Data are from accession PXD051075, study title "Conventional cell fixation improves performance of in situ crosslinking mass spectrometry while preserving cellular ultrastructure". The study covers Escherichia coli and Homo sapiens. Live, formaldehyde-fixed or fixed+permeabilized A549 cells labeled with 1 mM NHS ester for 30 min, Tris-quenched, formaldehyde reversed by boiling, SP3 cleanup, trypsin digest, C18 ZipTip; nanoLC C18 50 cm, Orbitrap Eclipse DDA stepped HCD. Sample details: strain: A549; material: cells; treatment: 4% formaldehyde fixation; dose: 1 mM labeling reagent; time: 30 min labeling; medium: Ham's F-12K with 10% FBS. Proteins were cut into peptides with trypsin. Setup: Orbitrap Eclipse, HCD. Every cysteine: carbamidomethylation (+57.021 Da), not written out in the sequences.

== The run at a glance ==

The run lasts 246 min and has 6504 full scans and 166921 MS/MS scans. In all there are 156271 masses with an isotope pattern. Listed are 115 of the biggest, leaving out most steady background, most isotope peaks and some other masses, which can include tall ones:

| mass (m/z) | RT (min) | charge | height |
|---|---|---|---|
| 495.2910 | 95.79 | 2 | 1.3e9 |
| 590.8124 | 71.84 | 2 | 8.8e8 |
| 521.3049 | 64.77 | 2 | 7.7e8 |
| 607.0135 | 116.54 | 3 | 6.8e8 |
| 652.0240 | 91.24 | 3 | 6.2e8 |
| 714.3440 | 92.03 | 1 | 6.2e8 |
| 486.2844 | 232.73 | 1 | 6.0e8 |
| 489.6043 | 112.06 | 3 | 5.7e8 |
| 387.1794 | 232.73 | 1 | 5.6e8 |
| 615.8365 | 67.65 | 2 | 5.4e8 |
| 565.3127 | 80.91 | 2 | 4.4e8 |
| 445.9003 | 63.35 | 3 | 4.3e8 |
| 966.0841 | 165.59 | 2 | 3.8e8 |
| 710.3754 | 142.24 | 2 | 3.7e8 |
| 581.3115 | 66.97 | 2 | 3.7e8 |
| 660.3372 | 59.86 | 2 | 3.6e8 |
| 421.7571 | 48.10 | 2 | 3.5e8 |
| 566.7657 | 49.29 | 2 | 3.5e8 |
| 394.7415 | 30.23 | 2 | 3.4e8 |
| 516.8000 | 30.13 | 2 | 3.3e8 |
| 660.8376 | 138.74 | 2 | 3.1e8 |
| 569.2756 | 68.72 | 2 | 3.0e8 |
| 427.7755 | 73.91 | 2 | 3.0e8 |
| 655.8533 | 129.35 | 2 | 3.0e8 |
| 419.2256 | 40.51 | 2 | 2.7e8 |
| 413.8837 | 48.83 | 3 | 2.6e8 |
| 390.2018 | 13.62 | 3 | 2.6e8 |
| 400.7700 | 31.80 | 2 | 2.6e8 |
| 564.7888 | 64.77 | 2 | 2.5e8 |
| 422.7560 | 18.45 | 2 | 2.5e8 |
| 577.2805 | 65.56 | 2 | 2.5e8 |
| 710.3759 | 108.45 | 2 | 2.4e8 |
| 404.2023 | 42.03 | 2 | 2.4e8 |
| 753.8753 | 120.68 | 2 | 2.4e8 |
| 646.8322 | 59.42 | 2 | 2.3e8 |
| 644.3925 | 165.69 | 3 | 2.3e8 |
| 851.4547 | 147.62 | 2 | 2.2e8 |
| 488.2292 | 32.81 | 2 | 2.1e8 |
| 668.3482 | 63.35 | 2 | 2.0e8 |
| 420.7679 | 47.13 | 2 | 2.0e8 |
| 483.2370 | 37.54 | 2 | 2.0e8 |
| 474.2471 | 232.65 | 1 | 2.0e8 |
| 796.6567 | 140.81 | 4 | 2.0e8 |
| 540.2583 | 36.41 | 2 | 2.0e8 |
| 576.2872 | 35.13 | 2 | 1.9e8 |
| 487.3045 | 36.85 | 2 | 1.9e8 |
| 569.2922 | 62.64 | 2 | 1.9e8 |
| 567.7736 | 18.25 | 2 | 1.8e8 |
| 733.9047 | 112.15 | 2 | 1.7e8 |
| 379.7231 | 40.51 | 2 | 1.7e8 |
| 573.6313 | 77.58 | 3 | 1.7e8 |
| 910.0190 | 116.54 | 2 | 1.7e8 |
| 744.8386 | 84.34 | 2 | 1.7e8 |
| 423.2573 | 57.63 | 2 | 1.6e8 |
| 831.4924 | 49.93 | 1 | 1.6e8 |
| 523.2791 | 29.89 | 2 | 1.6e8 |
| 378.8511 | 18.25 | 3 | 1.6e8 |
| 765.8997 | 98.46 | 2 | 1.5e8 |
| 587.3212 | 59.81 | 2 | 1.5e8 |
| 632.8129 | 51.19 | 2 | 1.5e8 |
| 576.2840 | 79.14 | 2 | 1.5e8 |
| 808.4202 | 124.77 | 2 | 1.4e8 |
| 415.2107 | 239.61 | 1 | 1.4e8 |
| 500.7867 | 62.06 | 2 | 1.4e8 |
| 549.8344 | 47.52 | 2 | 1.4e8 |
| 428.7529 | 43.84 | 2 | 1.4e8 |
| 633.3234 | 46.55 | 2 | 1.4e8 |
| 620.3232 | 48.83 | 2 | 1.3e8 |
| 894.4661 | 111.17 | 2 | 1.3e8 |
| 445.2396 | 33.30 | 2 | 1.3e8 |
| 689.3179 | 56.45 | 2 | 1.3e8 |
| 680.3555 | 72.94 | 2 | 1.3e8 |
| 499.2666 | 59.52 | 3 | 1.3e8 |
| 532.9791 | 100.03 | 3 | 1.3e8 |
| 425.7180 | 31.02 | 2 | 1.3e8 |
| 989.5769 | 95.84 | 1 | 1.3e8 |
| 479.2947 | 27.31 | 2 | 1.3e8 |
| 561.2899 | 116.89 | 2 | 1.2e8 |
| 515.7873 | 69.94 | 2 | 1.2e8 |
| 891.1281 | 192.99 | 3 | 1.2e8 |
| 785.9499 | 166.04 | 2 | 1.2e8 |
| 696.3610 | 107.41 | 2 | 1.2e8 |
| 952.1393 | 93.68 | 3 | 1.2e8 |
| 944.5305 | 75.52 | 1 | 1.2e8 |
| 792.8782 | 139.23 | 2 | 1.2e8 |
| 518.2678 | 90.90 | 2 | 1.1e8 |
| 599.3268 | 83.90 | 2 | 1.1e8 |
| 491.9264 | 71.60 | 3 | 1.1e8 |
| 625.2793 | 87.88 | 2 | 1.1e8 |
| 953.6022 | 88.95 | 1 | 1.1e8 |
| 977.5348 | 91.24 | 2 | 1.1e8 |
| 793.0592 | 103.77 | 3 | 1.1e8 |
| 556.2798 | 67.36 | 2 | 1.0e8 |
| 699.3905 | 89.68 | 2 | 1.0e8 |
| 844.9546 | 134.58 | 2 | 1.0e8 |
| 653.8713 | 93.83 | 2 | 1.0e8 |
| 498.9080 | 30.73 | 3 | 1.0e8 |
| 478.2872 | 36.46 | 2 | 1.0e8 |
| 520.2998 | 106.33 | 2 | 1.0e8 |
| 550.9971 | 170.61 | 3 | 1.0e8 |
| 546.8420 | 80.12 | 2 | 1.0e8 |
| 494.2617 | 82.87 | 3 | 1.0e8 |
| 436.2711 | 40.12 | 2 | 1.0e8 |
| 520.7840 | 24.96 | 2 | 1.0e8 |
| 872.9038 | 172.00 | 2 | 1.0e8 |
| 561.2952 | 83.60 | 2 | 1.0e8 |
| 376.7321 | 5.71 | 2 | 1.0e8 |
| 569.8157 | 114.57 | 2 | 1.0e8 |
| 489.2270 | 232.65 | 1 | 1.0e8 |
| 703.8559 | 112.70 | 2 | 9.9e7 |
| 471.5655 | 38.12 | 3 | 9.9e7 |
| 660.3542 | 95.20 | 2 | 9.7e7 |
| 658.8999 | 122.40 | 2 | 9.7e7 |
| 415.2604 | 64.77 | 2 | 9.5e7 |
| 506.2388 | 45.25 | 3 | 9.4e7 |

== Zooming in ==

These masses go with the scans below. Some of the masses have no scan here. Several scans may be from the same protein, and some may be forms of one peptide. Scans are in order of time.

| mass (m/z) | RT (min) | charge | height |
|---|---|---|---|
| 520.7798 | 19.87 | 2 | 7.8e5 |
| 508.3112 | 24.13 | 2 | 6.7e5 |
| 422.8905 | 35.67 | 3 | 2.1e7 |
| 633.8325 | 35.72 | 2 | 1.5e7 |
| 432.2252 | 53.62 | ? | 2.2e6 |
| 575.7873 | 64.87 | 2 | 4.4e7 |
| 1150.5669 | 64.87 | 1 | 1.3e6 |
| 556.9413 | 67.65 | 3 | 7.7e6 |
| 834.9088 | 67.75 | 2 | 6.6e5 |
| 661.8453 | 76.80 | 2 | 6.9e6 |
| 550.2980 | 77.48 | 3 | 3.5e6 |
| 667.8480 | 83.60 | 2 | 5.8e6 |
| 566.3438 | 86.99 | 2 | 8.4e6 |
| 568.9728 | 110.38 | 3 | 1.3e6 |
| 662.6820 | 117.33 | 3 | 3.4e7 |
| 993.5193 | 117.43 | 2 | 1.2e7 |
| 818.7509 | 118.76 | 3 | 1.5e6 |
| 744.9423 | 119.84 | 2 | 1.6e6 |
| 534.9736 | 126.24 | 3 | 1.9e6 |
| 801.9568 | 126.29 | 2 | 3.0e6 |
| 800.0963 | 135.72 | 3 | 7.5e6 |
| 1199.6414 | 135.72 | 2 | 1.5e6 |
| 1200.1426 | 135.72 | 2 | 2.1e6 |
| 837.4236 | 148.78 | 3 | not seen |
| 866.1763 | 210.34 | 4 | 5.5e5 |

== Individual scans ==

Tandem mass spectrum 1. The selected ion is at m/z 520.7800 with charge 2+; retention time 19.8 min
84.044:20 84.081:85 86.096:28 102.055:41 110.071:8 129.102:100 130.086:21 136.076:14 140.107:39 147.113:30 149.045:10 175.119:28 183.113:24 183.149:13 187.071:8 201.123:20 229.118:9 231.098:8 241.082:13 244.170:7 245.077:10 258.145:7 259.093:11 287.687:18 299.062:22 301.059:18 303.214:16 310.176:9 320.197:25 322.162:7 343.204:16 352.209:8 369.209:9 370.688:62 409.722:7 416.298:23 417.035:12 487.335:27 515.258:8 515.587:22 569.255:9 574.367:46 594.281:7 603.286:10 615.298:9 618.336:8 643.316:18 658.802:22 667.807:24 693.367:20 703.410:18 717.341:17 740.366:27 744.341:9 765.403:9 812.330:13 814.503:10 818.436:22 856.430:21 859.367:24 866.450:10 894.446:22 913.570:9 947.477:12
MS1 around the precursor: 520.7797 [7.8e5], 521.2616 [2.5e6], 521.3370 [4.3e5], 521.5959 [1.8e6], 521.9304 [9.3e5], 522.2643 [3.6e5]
Peaks accounted for: 147.113 y1 +K, 693.367 y5, 856.430 y6 +Y, 618.336 b4, 765.403 b5 +F, 894.446 b6 +E, 129.102 y1-H2O, 130.086 y1-NH3, 258.145 y2-H2O, 320.197 a2, 866.450 a6, 84.044 imm(E-H2O), 84.081 imm(K-NH3), 102.055 imm(E), 136.076 imm(Y)
Suggested sequence: K[+56.0262]YNRFEK [40%]
Source protein: Small ribosomal subunit protein uS17 (RPS11, P62280), if the peptide is right

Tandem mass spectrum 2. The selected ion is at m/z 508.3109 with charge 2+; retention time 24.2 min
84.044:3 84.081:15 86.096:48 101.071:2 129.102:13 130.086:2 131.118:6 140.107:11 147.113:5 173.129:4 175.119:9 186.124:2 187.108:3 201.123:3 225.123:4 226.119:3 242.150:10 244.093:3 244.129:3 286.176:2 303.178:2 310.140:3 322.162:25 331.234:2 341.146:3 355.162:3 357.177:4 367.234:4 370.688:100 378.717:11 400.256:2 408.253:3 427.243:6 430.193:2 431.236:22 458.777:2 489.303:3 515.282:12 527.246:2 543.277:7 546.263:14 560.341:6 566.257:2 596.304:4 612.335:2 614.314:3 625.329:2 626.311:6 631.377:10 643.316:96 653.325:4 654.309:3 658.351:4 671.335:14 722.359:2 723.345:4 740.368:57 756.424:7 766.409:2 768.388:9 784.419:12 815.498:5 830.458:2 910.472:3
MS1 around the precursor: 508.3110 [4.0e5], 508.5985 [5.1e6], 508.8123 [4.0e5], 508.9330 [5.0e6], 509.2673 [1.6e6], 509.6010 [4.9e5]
Peaks accounted for: 147.113 y1 +K, 331.234 y2 +K[+56.0262], 489.303 y4 +GT, 560.341 y5 +A, 631.377 y6 +A, 815.498 y7 +K[+56.0262], 408.253 y7^2, 458.777 y8^2 +T, 201.123 b2 +VT, 129.102 y1-H2O, 130.086 y1-NH3, 367.234 b3-H2O, 173.129 a2, 84.081 imm(K-NH3)
Suggested sequence: VTK[+56.0262]AAGTK[+56.0262]K [40%]
Source protein: Small ribosomal subunit protein uS17 (RPS11, P62280), if the peptide is right

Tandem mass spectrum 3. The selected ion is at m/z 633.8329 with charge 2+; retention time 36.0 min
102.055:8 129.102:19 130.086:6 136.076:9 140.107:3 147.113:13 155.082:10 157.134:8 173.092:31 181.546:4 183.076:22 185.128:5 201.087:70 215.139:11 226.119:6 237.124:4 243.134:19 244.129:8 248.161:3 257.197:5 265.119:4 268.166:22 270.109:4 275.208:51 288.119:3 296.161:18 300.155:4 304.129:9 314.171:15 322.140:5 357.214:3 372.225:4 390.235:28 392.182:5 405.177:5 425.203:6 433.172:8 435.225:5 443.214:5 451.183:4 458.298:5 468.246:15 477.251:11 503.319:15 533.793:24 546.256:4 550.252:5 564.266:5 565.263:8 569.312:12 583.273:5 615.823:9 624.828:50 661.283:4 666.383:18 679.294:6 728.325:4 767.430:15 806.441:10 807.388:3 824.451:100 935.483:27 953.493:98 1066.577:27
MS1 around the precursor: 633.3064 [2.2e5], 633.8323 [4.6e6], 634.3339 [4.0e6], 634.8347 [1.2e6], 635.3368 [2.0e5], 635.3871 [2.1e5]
Peaks accounted for: 147.113 y1 +K, 275.208 y2 +K, 390.235 y3 +D, 503.319 y4 +I, 666.383 y5 +Y, 767.430 y6 +T, 824.451 y7 +G, 953.493 y8 +E, 477.251 y8^2, 1066.577 y9 +I, 533.793 y9^2, 569.312 y10^2 +A, 201.087 b2 +EA, 314.171 b3 +I, 443.214 b4 +E, 129.102 y1-H2O, 130.086 y1-NH3, 257.197 y2-H2O, 372.225 y3-H2O, 806.441 y7-H2O, 935.483 y8-H2O, 468.246 y8-H2O^2, 183.076 b2-H2O, 296.161 b3-H2O, 425.203 b4-H2O, 583.273 b6-H2O, 102.055 a1, 173.092 a2, 624.828 p-H2O^2, 157.134 int. AI-CO, 185.128 int. AI, 215.139 int. IE-CO, 237.124 int. TY-CO, 243.134 int. IE, 244.129 int. DK, 265.119 int. TY, 270.109 int. EGT-H2O, 288.119 int. EGT, 300.155 int. IEG, 304.129 int. GTY-H2O, 322.140 int. GTY, 357.214 int. IDK, 392.182 int. YID, 435.225 int. GTYI, 451.183 int. EGTY, 136.076 imm(Y)
Suggested sequence: EAIEGTYIDKK [99%]
Source protein: Small ribosomal subunit protein uS17 (RPS11, P62280)

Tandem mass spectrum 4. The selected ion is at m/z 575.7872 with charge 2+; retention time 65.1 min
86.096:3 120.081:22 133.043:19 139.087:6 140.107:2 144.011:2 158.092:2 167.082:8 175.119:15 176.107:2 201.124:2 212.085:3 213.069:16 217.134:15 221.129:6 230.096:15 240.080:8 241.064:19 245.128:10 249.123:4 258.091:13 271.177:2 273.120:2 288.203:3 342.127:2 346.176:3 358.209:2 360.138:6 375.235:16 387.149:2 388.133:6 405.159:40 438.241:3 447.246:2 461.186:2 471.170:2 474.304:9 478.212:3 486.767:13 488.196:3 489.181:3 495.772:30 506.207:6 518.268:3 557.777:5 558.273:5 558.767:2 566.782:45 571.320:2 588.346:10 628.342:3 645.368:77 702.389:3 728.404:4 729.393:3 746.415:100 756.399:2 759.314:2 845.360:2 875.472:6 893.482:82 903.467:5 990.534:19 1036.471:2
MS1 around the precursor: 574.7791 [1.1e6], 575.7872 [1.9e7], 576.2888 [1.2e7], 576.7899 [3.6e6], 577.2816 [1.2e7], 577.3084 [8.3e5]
Peaks accounted for: 175.119 y1 +R, 288.203 y2 +I, 375.235 y3 +S, 474.304 y4 +V, 588.346 y5 +N, 645.368 y6 +G, 746.415 y7 +T, 893.482 y8 +F, 447.246 y8^2, 990.534 y9 +P, 495.772 y9^2, 258.091 b2 +CP, 405.159 b3 +F, 506.207 b4 +T, 158.092 y1-NH3, 271.177 y2-NH3, 358.209 y3-NH3, 571.320 y5-NH3, 628.342 y6-NH3, 728.404 y7-H2O, 729.393 y7-NH3, 875.472 y8-H2O, 438.241 y8-H2O^2, 486.767 y9-H2O^2, 240.080 b2-H2O, 387.149 b3-H2O, 488.196 b4-H2O, 759.314 b7-NH3, 845.360 b8-H2O, 133.043 a1, 230.096 a2, 478.212 a4, 566.782 p-H2O^2, 201.124 int. SI, 217.134 int. PF-CO, 221.129 int. FT-CO, 245.128 int. PF, 249.123 int. FT, 273.120 int. TGN, 346.176 int. PFT, 86.096 imm(L/I), 120.081 imm(F)
Suggested sequence: CPFTGNVSIR [99%]
Source protein: Small ribosomal subunit protein uS17 (RPS11, P62280)

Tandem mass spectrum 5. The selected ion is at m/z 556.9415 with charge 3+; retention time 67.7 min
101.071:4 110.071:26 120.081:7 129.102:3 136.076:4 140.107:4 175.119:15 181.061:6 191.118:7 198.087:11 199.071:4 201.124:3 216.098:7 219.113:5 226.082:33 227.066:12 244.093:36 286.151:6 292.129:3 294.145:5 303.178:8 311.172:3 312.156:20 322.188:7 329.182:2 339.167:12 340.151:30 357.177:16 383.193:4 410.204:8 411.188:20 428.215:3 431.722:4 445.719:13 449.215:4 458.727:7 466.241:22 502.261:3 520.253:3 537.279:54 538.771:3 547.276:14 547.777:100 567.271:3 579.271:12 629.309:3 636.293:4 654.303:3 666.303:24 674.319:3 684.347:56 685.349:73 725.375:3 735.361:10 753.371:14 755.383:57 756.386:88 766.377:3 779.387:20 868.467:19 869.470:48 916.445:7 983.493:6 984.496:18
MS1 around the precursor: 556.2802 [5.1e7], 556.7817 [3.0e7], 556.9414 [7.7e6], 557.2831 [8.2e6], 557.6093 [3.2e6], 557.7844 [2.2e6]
Peaks accounted for: 175.119 y1 +R, 579.271 y4 +PCF, 666.303 y5 +S, 779.387 y6 +L, 916.445 y7 +H, 458.727 y7^2, 766.377 y12^2, 322.188 b2 +HK[+56.0262], 567.271 b4 +NM, 654.303 b5 +S, 753.371 b6 +V, 445.719 b7^2 +H, 502.261 b8^2 +L, 674.319 b11^2 +SPC, 636.293 b5-H2O, 735.361 b6-H2O, 725.375 a6, 110.071 imm(H), 120.081 imm(F)
Suggested sequence: HK[+56.0262]NMSVHLSPCFR [85%]
Source protein: Small ribosomal subunit protein uS17 (RPS11, P62280)

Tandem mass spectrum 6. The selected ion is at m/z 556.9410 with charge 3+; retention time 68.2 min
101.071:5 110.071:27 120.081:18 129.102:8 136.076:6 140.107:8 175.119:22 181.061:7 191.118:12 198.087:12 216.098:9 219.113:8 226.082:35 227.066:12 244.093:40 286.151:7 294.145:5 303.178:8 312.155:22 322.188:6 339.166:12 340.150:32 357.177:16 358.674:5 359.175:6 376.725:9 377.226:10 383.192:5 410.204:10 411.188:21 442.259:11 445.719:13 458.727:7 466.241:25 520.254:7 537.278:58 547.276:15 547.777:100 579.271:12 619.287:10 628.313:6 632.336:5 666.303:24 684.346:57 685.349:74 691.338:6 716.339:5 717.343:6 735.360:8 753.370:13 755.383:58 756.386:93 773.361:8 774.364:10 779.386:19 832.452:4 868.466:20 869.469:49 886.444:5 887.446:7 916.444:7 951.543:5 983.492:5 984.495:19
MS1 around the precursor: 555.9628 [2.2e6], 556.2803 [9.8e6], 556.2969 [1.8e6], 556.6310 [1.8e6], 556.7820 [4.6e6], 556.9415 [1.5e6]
Peaks accounted for: 175.119 y1 +R, 579.271 y4 +PCF, 666.303 y5 +S, 779.386 y6 +L, 916.444 y7 +H, 458.727 y7^2, 322.188 b2 +HK[+56.0262], 753.370 b6, 445.719 b7^2 +H, 735.360 b6-H2O, 110.071 imm(H), 120.081 imm(F)
Suggested sequence: HK[+56.0262]NMSVHLSPCFR [30%]
Source protein: Small ribosomal subunit protein uS17 (RPS11, P62280), if the peptide is right

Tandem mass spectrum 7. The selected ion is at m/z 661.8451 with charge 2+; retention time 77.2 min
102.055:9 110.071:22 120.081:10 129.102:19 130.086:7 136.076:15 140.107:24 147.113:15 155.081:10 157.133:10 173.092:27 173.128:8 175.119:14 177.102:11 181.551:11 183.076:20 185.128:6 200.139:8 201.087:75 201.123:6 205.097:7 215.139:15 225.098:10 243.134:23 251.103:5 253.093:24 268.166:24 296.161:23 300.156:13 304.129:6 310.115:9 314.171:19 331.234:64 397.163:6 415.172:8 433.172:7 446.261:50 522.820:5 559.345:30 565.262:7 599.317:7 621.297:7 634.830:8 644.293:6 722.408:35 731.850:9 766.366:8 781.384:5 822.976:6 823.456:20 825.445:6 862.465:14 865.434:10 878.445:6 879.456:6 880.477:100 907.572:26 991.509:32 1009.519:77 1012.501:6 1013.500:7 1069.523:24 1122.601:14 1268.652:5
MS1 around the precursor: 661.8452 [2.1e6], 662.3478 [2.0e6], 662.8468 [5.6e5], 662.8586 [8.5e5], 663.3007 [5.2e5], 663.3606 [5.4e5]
Compared with scan 3, this peptide measures about 56.02 Da heavier. Recurring here: scan 3's b2, b3 and y1. Moved by the same mass: that scan's y2 to 331.234, y3 to 446.261, y4 to 559.345, y5 to 722.408, y6 to 823.456.
Peaks accounted for: 147.113 y1 +K, 331.234 y2 +K[+56.0262], 446.261 y3 +D, 559.345 y4 +I, 722.408 y5 +Y, 823.456 y6 +T, 880.477 y7 +G, 1009.519 y8 +E, 1122.601 y9 +I, 201.087 b2 +EA, 314.171 b3 +I, 129.102 y1-H2O, 130.086 y1-NH3, 862.465 y7-H2O, 991.509 y8-H2O, 183.076 b2-H2O, 296.161 b3-H2O, 102.055 a1, 173.092 a2, 157.133 int. AI-CO, 185.128 int. AI, 215.139 int. IE-CO, 243.134 int. IE, 300.156 int. DK[+56.0262], 136.076 imm(Y)
Suggested sequence: EAIEGTYIDK[+56.0262]K [90%]
Source protein: Small ribosomal subunit protein uS17 (RPS11, P62280)

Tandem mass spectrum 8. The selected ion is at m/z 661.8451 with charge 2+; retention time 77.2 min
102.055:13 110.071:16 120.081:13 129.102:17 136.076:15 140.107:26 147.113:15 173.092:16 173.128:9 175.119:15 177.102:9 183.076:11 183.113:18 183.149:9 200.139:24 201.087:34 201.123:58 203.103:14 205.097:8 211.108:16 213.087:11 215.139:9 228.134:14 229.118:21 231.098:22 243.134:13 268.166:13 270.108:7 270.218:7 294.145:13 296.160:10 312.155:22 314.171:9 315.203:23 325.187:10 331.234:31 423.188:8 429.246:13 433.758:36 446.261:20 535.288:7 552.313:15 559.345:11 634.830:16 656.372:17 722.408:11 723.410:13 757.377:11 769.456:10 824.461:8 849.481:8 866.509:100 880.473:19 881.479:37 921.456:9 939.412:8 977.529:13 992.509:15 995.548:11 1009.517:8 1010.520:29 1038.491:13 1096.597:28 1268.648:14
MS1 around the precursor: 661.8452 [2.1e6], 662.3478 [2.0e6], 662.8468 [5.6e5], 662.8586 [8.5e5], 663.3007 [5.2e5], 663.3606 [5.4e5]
Same precursor as scan 7 and at about the same time. The peaks in common include scan 7's b3, y1, y2, y3, y4, y5, y7 and y8.
Peaks accounted for: 147.113 y1 +K, 331.234 y2 +K[+56.0262], 446.261 y3 +D, 559.345 y4 +I, 722.408 y5 +Y, 880.473 y7 +GT, 1009.517 y8 +E, 201.087 b2 +EA, 314.171 b3 +I, 129.102 y1-H2O, 183.076 b2-H2O, 296.160 b3-H2O, 102.055 a1, 173.092 a2, 136.076 imm(Y)
Suggested sequence: EAIEGTYIDK[+56.0262]K [90%]
Source protein: Small ribosomal subunit protein uS17 (RPS11, P62280)

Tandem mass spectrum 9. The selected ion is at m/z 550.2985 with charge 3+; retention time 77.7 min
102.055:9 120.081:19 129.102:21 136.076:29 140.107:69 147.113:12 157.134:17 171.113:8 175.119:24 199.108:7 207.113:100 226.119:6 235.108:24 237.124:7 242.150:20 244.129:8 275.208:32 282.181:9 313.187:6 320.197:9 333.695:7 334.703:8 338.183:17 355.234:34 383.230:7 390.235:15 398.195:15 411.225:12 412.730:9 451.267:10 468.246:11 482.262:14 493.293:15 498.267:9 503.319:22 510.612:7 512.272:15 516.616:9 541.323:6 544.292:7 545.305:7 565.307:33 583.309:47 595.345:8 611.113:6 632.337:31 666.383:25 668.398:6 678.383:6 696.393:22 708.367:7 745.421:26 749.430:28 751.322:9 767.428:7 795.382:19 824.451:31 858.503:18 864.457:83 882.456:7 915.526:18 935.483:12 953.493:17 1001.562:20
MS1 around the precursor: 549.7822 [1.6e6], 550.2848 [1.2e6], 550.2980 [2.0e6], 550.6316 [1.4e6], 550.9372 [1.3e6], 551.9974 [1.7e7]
Compared with scan 3, this peptide measures about 382.22 Da heavier. Recurring here: scan 3's y1, y2, y3, y4, y5, y6, y7 and y8. Shifted by that mass: that scan's b2 to 583.309 (b5 here), b3 to 696.393 (b6 here).
Peaks accounted for: 147.113 y1 +K, 275.208 y2 +K, 390.235 y3 +D, 503.319 y4 +I, 666.383 y5 +Y, 333.695 y5^2, 767.428 y6 +T, 824.451 y7 +G, 412.730 y7^2, 953.493 y8 +E, 516.616 y13^3, 199.108 b2 +TP, 383.230 b3 +K[+56.0262], 512.272 b4 +E, 583.309 b5 +A, 696.393 b6 +I, 882.456 b8 +EG, 129.102 y1-H2O, 935.483 y8-H2O, 468.246 y8-H2O^2, 678.383 b6-H2O, 171.113 a2, 355.234 a3, 668.398 a6, 544.292 p-H2O^3, 244.129 int. DK, 282.181 int. PK[+56.0262], 411.225 int. PK[+56.0262]E, 482.262 int. PK[+56.0262]EA, 595.345 int. PK[+56.0262]EAI, 102.055 imm(E), 136.076 imm(Y)
Suggested sequence: TPK[+56.0262]EAIEGTYIDKK [55%]
Source protein: Small ribosomal subunit protein uS17 (RPS11, P62280), if the peptide is right

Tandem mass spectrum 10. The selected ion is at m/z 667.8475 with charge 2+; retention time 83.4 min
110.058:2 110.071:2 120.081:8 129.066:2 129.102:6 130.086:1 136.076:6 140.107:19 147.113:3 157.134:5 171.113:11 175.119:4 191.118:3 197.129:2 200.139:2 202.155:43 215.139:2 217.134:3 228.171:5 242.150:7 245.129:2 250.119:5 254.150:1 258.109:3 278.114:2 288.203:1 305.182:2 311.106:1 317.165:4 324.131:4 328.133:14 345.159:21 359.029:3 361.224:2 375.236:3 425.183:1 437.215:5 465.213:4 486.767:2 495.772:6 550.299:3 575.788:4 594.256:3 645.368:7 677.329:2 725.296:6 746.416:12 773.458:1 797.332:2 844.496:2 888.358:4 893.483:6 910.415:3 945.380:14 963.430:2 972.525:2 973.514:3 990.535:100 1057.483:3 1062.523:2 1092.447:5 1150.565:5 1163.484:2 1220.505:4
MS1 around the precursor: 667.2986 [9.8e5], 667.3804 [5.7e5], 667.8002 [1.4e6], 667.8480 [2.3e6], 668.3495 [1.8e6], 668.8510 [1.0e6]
Compared with scan 4, the neutral mass is about 184.12 Da heavier. Shared peaks include that scan's y1, y2, y3, y6, y7, y8, y9 and y9^2.
Peaks accounted for: 175.119 y1 +R, 288.203 y2 +I, 375.236 y3 +S, 645.368 y6 +GNV, 746.416 y7 +T, 893.483 y8 +F, 990.535 y9 +P, 495.772 y9^2, 1150.565 y10 +C, 575.788 y10^2, 345.159 b2 +K[+56.0262]C, 972.525 y9-H2O, 973.514 y9-NH3, 486.767 y9-H2O^2, 328.133 b2-NH3, 425.183 b3-NH3, 157.134 a1, 317.165 a2, 217.134 int. PF-CO, 245.129 int. PF, 120.081 imm(F)
Suggested sequence: K[+56.0262]CPFTGNVSIR [90%]
Source protein: Small ribosomal subunit protein uS17 (RPS11, P62280)

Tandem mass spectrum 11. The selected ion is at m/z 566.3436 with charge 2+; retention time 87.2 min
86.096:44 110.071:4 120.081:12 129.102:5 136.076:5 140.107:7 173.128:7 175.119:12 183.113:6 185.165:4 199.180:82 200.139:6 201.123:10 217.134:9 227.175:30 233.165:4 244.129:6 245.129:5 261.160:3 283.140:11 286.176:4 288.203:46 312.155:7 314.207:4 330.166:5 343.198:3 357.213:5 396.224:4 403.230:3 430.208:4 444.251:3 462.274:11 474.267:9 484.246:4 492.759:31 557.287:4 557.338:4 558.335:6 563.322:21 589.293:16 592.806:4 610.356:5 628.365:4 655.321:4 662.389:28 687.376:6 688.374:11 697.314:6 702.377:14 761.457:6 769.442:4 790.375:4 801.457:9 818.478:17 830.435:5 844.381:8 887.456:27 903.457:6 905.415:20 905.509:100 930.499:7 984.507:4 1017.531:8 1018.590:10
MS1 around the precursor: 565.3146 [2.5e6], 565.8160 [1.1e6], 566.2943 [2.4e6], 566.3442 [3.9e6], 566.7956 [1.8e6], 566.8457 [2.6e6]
Peaks accounted for: 462.274 y3 +K[+56.0262]MK, 563.322 y4 +T, 662.389 y5 +V, 761.457 y6 +V, 818.478 y7 +G, 905.509 y8 +S, 1018.590 y9 +L, 227.175 b2 +IL, 314.207 b3 +S, 129.102 y1-H2O, 801.457 y7-NH3, 444.251 y8-H2O^2, 199.180 a2, 557.338 p-H2O^2, 173.128 int. LS-CO, 183.113 int. LS-H2O, 201.123 int. LS, 244.129 int. SGV, 286.176 int. TK[+56.0262], 343.198 int. SGVV, 357.213 int. LSGV, 86.096 imm(L/I)
Suggested sequence: ILSGVVTK[+56.0262]MK [85%]; ILSGVVTKMK[+56.0262] [5%]
Source protein: Small ribosomal subunit protein uS17 (RPS11, P62280)

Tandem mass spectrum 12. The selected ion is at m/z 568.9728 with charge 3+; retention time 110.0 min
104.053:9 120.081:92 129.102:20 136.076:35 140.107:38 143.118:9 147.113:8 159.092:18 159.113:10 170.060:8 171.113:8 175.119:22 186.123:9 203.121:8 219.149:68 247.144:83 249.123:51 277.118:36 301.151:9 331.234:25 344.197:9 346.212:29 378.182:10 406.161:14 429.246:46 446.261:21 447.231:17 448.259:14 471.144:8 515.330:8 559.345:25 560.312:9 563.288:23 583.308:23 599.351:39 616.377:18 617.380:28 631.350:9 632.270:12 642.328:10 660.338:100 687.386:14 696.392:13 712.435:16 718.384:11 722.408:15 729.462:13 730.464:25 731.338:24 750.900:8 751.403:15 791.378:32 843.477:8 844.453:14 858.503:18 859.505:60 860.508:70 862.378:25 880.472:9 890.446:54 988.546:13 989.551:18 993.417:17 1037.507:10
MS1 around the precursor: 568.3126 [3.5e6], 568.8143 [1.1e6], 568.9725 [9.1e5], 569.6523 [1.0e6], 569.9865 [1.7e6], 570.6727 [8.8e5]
Peaks accounted for: 147.113 y1 +K, 331.234 y2 +K[+56.0262], 446.261 y3 +D, 559.345 y4 +I, 722.408 y5 +Y, 880.472 y7 +GT, 583.308 b5, 696.392 b6 +I, 129.102 y1-H2O, 171.113 a2, 136.076 imm(Y)
Suggested sequence: TPK[+56.0262]EAIEGTYIDK[+56.0262]K [35%]
Source protein: Small ribosomal subunit protein uS17 (RPS11, P62280), if the peptide is right

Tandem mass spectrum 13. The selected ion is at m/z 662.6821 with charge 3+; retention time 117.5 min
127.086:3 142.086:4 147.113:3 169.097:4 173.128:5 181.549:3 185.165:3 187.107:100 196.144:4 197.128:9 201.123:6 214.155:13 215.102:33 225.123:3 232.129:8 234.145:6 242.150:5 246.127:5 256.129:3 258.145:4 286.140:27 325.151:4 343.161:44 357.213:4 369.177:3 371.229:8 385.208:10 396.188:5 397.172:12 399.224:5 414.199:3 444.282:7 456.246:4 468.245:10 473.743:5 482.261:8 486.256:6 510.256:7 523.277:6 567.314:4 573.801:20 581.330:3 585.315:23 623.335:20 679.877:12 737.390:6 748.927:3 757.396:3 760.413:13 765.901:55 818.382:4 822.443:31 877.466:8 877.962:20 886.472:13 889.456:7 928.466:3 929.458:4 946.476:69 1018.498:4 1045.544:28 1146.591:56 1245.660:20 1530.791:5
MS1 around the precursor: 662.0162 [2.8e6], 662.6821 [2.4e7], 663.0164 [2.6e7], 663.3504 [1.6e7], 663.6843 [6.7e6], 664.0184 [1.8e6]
Peaks accounted for: 147.113 y1 +K, 234.145 y2 +S, 444.282 y4 +PL, 760.413 y6 +CR, 889.456 y7 +E, 946.476 y8 +G, 473.743 y8^2, 1045.544 y9 +V, 523.277 y9^2, 1146.591 y10 +T, 573.801 y10^2, 1245.660 y11 +V, 623.335 y11^2, 679.877 y12^2 +I, 737.390 y13^2 +D, 1530.791 y14 +G, 765.901 y14^2, 822.443 y15^2 +I, 886.472 y16^2 +Q, 215.102 b2 +DV, 343.161 b3 +Q, 456.246 b4 +I, 928.466 y8-H2O, 929.458 y8-NH3, 877.466 y16-H2O^2, 877.962 y16-NH3^2, 325.151 b3-H2O, 187.107 a2, 173.128 int. VT-CO, 201.123 int. VT, 214.155 int. QI-CO, 242.150 int. QI, 258.145 int. TVG, 286.140 int. IGD, 357.213 int. VTVG, 385.208 int. GDIV, 399.224 int. IGDI, 414.199 int. QIGD
Suggested sequence: DVQIGDIVTVGECRPLSK [99%]
Source protein: Small ribosomal subunit protein uS17 (RPS11, P62280)

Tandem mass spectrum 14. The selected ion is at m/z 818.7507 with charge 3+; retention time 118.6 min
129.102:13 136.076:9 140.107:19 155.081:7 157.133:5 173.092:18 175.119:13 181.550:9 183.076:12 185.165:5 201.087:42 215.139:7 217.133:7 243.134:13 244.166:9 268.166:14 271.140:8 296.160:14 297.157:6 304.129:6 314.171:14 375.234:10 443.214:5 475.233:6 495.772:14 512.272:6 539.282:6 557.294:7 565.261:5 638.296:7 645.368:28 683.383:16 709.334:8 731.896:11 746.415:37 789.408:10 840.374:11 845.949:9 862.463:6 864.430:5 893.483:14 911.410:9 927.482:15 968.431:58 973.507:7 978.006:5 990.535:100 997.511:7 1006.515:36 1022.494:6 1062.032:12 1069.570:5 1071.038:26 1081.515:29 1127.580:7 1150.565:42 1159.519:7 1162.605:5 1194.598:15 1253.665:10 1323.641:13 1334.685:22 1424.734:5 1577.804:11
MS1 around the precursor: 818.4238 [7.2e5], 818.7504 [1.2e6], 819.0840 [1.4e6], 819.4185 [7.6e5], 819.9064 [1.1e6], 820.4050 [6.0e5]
Against scan 10, the neutral mass is about 1119.55 Da heavier. Recurring here: that scan's y1, y3, y6, y7, y8, y9, y9^2 and y10.
Peaks accounted for: 175.119 y1 +R, 375.234 y3 +SI, 645.368 y6 +GNV, 746.415 y7 +T, 893.483 y8 +F, 990.535 y9 +P, 495.772 y9^2, 1150.565 y10 +C, 1334.685 y11 +K[+56.0262], 731.896 y12^2 +K, 1577.804 y13 +D, 789.408 y13^2, 845.949 y14^2 +I, 927.482 y15^2 +Y, 978.006 y16^2 +T, 1006.515 y17^2 +G, 1071.038 y18^2 +E, 1127.580 y19^2 +I, 201.087 b2 +EA, 314.171 b3 +I, 443.214 b4 +E, 973.507 y9-NH3, 997.511 y17-H2O^2, 1062.032 y18-H2O^2, 183.076 b2-H2O, 296.160 b3-H2O, 173.092 a2, 215.139 int. IE-CO, 243.134 int. IE, 271.140 int. GNV, 136.076 imm(Y)
Suggested sequence: EAIEGTYIDKK[+56.0262]CPFTGNVSIR [85%]
Source protein: Small ribosomal subunit protein uS17 (RPS11, P62280)

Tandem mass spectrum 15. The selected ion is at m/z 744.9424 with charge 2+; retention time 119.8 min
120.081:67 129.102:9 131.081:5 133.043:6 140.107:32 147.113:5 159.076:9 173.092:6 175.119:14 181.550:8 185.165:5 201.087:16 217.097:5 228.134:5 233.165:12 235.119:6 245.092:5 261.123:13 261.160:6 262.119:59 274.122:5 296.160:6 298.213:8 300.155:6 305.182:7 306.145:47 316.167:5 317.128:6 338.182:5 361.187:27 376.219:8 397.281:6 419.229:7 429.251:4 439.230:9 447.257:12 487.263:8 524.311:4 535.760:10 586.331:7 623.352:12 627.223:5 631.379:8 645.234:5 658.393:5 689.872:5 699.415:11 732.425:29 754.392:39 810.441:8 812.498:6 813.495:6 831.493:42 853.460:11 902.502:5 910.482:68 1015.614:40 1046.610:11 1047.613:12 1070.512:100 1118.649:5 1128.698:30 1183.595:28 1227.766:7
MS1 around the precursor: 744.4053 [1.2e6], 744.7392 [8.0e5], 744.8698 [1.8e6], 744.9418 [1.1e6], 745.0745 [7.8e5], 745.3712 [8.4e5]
Peaks accounted for: 147.113 y1 +K, 305.182 y3 +GT, 376.219 y4 +A, 447.257 y5 +A, 631.379 y6 +K[+56.0262], 732.425 y7 +T, 831.493 y8 +V, 1015.614 y9 +K[+56.0262], 1128.698 y10 +L, 1227.766 y11 +V, 262.119 b2 +FN, 361.187 b3 +V, 658.393 b5 +LK[+56.0262], 129.102 y1-H2O, 245.092 b2-NH3, 397.281 int. VLK[+56.0262], 120.081 imm(F)
Suggested sequence: FNVLK[+56.0262]VTK[+56.0262]AAGTK [90%]
Source protein: Small ribosomal subunit protein uS17 (RPS11, P62280)

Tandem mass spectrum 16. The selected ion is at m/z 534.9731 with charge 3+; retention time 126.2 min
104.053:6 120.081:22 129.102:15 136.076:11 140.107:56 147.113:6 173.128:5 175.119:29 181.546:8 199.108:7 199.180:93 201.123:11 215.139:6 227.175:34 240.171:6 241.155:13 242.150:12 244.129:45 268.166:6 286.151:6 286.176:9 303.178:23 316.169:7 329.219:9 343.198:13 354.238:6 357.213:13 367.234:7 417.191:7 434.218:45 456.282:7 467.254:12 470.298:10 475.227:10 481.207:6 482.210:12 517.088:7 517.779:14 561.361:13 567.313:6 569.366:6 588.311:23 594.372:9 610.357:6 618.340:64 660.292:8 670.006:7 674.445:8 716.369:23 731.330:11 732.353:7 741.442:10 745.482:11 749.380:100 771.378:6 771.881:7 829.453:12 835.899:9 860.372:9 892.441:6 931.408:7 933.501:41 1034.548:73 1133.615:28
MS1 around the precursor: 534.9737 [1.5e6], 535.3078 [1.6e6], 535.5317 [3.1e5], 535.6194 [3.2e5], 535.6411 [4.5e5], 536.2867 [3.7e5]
Against scan 11, the neutral mass is about 471.22 Da heavier. Shared peaks include scan 11's b2. Moved by the same mass: scan 11's y3 to 933.501 (y6 here), y4 to 1034.548 (y7 here), y5 to 1133.615 (y8 here).
Peaks accounted for: 175.119 y1 +R, 303.178 y2 +Q, 434.218 y3 +M, 618.340 y4 +K[+56.0262], 749.380 y5 +M, 933.501 y6 +K[+56.0262], 467.254 y6^2, 1034.548 y7 +T, 517.779 y7^2, 1133.615 y8 +V, 567.313 y8^2, 227.175 b2 +IL, 470.298 b5 +SGV, 569.366 b6 +V, 286.151 y2-NH3, 417.191 y3-NH3, 732.353 y5-NH3, 199.180 a2, 173.128 int. LS-CO, 201.123 int. LS, 244.129 int. SGV, 268.166 int. TK[+56.0262]-H2O, 286.176 int. TK[+56.0262], 316.169 int. K[+56.0262]M, 343.198 int. SGVV, 357.213 int. LSGV, 104.053 imm(M)
Suggested sequence: ILSGVVTK[+56.0262]MK[+56.0262]MQR [90%]
Source protein: Small ribosomal subunit protein uS17 (RPS11, P62280)

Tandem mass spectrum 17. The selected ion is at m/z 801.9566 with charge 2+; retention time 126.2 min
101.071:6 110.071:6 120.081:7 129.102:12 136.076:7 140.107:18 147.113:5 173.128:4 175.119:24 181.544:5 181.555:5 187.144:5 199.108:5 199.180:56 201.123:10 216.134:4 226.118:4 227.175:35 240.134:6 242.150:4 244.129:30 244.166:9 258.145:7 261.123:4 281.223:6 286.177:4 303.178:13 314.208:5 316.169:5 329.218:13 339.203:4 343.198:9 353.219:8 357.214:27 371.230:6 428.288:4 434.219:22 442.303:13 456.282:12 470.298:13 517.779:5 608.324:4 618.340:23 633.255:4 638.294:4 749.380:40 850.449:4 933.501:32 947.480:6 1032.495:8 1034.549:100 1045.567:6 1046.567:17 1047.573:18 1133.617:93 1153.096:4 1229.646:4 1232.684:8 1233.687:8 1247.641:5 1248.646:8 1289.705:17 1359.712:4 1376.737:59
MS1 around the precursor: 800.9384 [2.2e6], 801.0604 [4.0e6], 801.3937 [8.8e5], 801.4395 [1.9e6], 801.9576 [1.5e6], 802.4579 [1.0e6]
The same neutral mass as scan 16, in a different charge state and at about the same time. The peaks in common include that scan's y2, y3, y4, y5, y6, y7, y7^2 and y8.
Peaks accounted for: 175.119 y1 +R, 303.178 y2 +Q, 434.219 y3 +M, 618.340 y4 +K[+56.0262], 749.380 y5 +M, 933.501 y6 +K[+56.0262], 1034.549 y7 +T, 517.779 y7^2, 1133.617 y8 +V, 1232.684 y9 +V, 1289.705 y10 +G, 1376.737 y11 +S, 227.175 b2 +IL, 314.208 b3 +S, 371.230 b4 +G, 470.298 b5 +V, 1359.712 y11-NH3, 353.219 b4-H2O, 199.180 a2, 442.303 a5, 173.128 int. LS-CO, 201.123 int. LS, 226.118 int. SGV-H2O, 240.134 int. LSG-H2O, 244.129 int. SGV, 258.145 int. LSG, 286.177 int. TK[+56.0262], 316.169 int. K[+56.0262]M, 343.198 int. SGVV, 357.214 int. LSGV, 101.071 imm(Q), 1233.687 y9 iso1
Suggested sequence: ILSGVVTK[+56.0262]MK[+56.0262]MQR [90%]
Source protein: Small ribosomal subunit protein uS17 (RPS11, P62280)

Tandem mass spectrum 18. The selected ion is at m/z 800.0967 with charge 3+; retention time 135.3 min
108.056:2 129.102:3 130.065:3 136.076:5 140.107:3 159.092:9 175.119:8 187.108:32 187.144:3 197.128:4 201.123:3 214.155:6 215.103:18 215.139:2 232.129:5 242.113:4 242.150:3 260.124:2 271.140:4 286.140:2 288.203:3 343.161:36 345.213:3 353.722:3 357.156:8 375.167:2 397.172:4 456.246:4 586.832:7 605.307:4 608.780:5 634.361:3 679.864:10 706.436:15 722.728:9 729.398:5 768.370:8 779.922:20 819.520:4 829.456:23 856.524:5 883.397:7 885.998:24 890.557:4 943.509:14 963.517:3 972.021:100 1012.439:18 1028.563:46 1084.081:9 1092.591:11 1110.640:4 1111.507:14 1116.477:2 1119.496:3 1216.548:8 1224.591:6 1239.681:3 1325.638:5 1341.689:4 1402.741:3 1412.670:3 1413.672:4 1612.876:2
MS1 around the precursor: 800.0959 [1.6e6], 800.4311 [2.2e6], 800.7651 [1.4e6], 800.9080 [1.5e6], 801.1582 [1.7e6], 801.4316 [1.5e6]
Against scan 13, this peptide measures about 412.24 Da heavier. The peaks in common include scan 13's b2, b3 and b4. Shifted by that mass, divided by the ion's charge: scan 13's y4 to 856.524 (y7 here), y8^2 to 679.864 (y11^2 here), y9^2 to 729.398 (y12^2 here), y10^2 to 779.922 (y13^2 here), y11^2 to 829.456 (y14^2 here).
Peaks accounted for: 175.119 y1 +R, 856.524 y7, 586.832 y9^2 +CR, 679.864 y11^2 +GE, 729.398 y12^2 +V, 779.922 y13^2 +T, 829.456 y14^2 +V, 885.998 y15^2 +I, 943.509 y16^2 +D, 972.021 y17^2 +G, 1028.563 y18^2 +I, 1092.591 y19^2 +Q, 215.103 b2 +DV, 343.161 b3 +Q, 456.246 b4 +I, 1341.689 y11-NH3, 963.517 y17-NH3^2, 1084.081 y19-NH3^2, 187.108 a2, 201.123 int. VT, 214.155 int. QI-CO, 242.150 int. QI, 286.140 int. IGD
Suggested sequence: DVQIGDIVTVGECRPLSK[+56.0262]TVR [80%]
Source protein: Small ribosomal subunit protein uS17 (RPS11, P62280), if the peptide is right

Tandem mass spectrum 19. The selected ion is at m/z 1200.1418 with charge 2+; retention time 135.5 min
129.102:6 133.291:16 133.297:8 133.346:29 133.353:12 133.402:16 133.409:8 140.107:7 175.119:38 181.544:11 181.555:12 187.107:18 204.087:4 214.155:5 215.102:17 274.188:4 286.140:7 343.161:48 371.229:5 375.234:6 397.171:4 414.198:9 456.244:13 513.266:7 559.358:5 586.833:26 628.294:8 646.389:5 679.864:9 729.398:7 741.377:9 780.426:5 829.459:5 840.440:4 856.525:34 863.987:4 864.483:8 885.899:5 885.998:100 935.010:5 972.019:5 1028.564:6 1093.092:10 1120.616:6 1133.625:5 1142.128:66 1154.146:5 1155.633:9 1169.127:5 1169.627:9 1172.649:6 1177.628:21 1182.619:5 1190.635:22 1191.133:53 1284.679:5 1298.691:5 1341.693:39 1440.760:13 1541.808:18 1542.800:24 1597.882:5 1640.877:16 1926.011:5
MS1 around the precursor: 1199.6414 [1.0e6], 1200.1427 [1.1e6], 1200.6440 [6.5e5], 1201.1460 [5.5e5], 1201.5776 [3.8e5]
Peaks accounted for: 175.119 y1 +R, 274.188 y2 +V, 375.234 y3 +T, 559.358 y4 +K[+56.0262], 646.389 y5 +S, 856.525 y7 +PL, 1172.649 y9 +CR, 679.864 y11^2 +GE, 729.398 y12^2 +V, 829.459 y14^2 +VT, 885.998 y15^2 +I, 972.019 y17^2 +GD, 1028.564 y18^2 +I, 1142.128 y20^2 +VQ, 215.102 b2 +DV, 343.161 b3 +Q, 456.244 b4 +I, 513.266 b5 +G, 628.294 b6 +D, 741.377 b7 +I, 840.440 b8 +V, 1155.633 y9-NH3, 1284.679 y10-NH3, 1341.693 y11-NH3, 1440.760 y12-NH3, 1541.808 y13-NH3, 1640.877 y14-NH3, 1926.011 y17-NH3, 187.107 a2, 1190.635 p-H2O^2, 1191.133 p-NH3^2, 286.140 int. IGD, 414.198 int. QIGD, 1542.800 y13-NH3 iso1
Suggested sequence: DVQIGDIVTVGECRPLSK[+56.0262]TVR via the M+1 peak [90%]
Source protein: Small ribosomal subunit protein uS17 (RPS11, P62280)

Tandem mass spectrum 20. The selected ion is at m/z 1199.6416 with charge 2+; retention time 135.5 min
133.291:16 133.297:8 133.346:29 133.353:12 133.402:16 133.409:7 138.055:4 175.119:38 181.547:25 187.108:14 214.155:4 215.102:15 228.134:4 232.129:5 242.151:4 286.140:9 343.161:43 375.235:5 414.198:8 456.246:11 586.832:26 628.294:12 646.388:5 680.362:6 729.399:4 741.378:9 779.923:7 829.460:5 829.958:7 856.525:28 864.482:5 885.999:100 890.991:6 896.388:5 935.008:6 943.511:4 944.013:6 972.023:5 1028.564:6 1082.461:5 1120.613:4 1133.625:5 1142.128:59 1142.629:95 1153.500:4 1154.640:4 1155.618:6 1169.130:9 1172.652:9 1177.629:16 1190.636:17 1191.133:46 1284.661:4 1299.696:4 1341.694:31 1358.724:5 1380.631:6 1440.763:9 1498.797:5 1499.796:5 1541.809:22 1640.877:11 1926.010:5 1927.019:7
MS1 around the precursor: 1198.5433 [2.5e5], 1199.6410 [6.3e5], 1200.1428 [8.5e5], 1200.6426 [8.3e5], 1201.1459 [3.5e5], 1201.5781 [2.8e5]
Compared with scan 13, the neutral mass is about 412.24 Da heavier. Recurring here: that scan's b2, b3 and b4. Moved by the same mass, divided by the ion's charge: that scan's y2 to 646.388 (y5 here), y4 to 856.525 (y7 here), y6 to 1172.652 (y9 here), y8 to 1358.724 (y11 here), y9^2 to 729.399 (y12^2 here).
Peaks accounted for: 175.119 y1 +R, 375.235 y3 +TV, 646.388 y5 +SK[+56.0262], 856.525 y7 +PL, 1172.652 y9 +CR, 1358.724 y11 +GE, 729.399 y12^2 +V, 779.923 y13^2 +T, 829.460 y14^2 +V, 885.999 y15^2 +I, 943.511 y16^2 +D, 972.023 y17^2 +G, 1028.564 y18^2 +I, 1142.128 y20^2 +VQ, 215.102 b2 +DV, 343.161 b3 +Q, 456.246 b4 +I, 628.294 b6 +GD, 741.378 b7 +I, 1154.640 y9-H2O, 1341.694 y11-NH3, 1440.763 y12-NH3, 1541.809 y13-NH3, 1640.877 y14-NH3, 1926.010 y17-NH3, 1133.625 y20-NH3^2, 187.108 a2, 1190.636 p-H2O^2, 1191.133 p-NH3^2, 214.155 int. QI-CO, 228.134 int. VQ, 242.151 int. QI, 286.140 int. IGD, 414.198 int. QIGD, 829.958 y14^2 iso1, 944.013 y16^2 iso1, 1142.629 y20^2 iso1, 1927.019 y17-NH3 iso1
Suggested sequence: DVQIGDIVTVGECRPLSK[+56.0262]TVR [90%]
Source protein: Small ribosomal subunit protein uS17 (RPS11, P62280)

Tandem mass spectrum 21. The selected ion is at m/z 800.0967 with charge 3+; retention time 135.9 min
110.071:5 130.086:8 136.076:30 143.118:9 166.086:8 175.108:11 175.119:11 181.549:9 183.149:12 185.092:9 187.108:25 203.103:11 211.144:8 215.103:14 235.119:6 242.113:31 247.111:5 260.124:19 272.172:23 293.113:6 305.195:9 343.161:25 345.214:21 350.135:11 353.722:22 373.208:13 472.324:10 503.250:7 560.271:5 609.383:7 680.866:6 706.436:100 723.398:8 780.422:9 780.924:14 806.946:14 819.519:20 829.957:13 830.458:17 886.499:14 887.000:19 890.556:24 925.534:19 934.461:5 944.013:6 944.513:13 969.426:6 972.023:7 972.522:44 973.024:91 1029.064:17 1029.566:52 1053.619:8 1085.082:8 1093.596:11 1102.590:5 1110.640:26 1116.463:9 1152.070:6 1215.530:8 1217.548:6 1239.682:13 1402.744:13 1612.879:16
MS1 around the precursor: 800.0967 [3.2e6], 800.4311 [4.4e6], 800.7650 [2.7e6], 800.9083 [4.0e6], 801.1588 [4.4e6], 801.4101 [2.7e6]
Peaks accounted for: 175.119 y1 +R, 972.023 y17^2, 215.103 b2 +DV, 343.161 b3 +Q, 187.108 a2
Suggested sequence: DVQIGDIVTVGECRPLSK[+56.0262]TVR [30%]
Source protein: Small ribosomal subunit protein uS17 (RPS11, P62280), if the peptide is right

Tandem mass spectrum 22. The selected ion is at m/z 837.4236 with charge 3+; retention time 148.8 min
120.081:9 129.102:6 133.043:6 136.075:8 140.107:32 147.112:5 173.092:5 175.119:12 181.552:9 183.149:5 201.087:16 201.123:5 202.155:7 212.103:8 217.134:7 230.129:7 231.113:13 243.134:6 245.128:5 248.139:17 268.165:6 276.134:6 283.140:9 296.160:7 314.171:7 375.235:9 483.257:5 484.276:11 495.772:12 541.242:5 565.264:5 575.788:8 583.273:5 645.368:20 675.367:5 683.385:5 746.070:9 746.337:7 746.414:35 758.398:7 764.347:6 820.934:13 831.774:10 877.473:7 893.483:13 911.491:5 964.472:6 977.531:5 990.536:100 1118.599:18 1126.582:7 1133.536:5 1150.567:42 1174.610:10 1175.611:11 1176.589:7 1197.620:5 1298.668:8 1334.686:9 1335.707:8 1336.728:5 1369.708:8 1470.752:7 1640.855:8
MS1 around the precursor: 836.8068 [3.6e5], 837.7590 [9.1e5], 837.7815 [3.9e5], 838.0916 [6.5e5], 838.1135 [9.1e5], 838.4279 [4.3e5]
Compared with scan 14, this peptide measures about 56.02 Da heavier. The peaks in common include scan 14's y3, y6, y7, y8, y9, y9^2, y10 and y11.
Peaks accounted for: 175.119 y1 +R, 375.235 y3 +SI, 645.368 y6 +GNV, 746.414 y7 +T, 893.483 y8 +F, 990.536 y9 +P, 495.772 y9^2, 1150.567 y10 +C, 575.788 y10^2, 1334.686 y11 +K[+56.0262], 201.087 b2 +EA, 314.171 b3 +I, 764.347 b7, 1133.536 y10-NH3, 296.160 b3-H2O, 583.273 b6-H2O, 746.337 b7-H2O, 173.092 a2, 201.123 int. SI, 217.134 int. PF-CO, 243.134 int. IE, 245.128 int. PF, 484.276 int. DK[+56.0262]K[+56.0262], 120.081 imm(F), 133.043 imm(C(cam)), 136.075 imm(Y)
Suggested sequence: EAIEGTYIDK[+56.0262]K[+56.0262]CPFTGNVSIR [90%]
Source protein: Small ribosomal subunit protein uS17 (RPS11, P62280)

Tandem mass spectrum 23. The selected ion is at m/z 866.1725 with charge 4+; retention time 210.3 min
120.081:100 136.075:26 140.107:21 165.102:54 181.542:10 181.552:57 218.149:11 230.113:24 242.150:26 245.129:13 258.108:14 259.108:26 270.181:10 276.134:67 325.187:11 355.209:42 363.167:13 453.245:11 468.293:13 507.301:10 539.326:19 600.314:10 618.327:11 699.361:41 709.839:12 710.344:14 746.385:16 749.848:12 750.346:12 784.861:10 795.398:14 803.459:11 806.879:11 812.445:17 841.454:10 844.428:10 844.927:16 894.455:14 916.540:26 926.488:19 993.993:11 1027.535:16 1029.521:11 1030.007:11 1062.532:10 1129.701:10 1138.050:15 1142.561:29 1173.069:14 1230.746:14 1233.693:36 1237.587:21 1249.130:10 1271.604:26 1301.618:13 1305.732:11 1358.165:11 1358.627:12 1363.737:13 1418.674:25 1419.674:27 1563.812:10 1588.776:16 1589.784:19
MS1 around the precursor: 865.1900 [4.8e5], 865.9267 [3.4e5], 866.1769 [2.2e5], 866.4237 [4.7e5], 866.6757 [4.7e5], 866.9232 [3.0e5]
Peaks accounted for: none
Suggested sequence: none found

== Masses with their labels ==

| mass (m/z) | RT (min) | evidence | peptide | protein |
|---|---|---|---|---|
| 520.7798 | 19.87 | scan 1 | K[+56.0262]YNRFEK (only a guess) | RPS11, if the peptide is right |
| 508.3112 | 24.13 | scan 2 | VTK[+56.0262]AAGTK[+56.0262]K (only a guess) | RPS11, if the peptide is right |
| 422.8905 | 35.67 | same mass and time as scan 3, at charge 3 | EAIEGTYIDKK | RPS11 |
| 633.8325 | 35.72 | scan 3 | EAIEGTYIDKK | RPS11 |
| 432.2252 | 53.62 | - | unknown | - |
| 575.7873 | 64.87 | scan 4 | CPFTGNVSIR | RPS11 |
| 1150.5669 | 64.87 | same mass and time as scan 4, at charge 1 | CPFTGNVSIR | RPS11 |
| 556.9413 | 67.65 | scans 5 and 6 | HK[+56.0262]NMSVHLSPCFR | RPS11 |
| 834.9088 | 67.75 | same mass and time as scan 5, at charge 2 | HK[+56.0262]NMSVHLSPCFR | RPS11 |
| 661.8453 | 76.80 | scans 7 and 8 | EAIEGTYIDK[+56.0262]K | RPS11 |
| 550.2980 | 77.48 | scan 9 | TPK[+56.0262]EAIEGTYIDKK (uncertain) | RPS11, if the peptide is right |
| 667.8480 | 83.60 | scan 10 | K[+56.0262]CPFTGNVSIR | RPS11 |
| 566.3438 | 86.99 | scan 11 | ILSGVVTK[+56.0262]MK (site uncertain) | RPS11 |
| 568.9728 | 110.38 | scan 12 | TPK[+56.0262]EAIEGTYIDK[+56.0262]K (only a guess) | RPS11, if the peptide is right |
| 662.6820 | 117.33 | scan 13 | DVQIGDIVTVGECRPLSK | RPS11 |
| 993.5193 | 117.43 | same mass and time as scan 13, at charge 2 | DVQIGDIVTVGECRPLSK | RPS11 |
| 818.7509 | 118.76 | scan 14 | EAIEGTYIDKK[+56.0262]CPFTGNVSIR | RPS11 |
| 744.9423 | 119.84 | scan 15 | FNVLK[+56.0262]VTK[+56.0262]AAGTK | RPS11 |
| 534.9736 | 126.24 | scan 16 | ILSGVVTK[+56.0262]MK[+56.0262]MQR | RPS11 |
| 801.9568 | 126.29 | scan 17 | ILSGVVTK[+56.0262]MK[+56.0262]MQR | RPS11 |
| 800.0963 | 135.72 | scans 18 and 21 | DVQIGDIVTVGECRPLSK[+56.0262]TVR (uncertain) | RPS11, if the peptide is right |
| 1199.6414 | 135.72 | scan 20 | DVQIGDIVTVGECRPLSK[+56.0262]TVR | RPS11 |
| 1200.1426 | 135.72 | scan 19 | DVQIGDIVTVGECRPLSK[+56.0262]TVR via the M+1 peak | RPS11 |
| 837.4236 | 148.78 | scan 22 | EAIEGTYIDK[+56.0262]K[+56.0262]CPFTGNVSIR | RPS11 |
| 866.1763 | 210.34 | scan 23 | unknown | - |

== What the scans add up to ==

- Scans 3, 4, 5, 7, 8, 10, 11, 13, 14, 15, 16, 17, 19, 20 and 22: 10 peptides of Small ribosomal subunit protein uS17 (RPS11, P62280). These scans cover residues 49-69, 72-84 and 106-152 of its 158 residues. Scans 1, 2, 6, 9, 12, 18 and 21 may belong here too.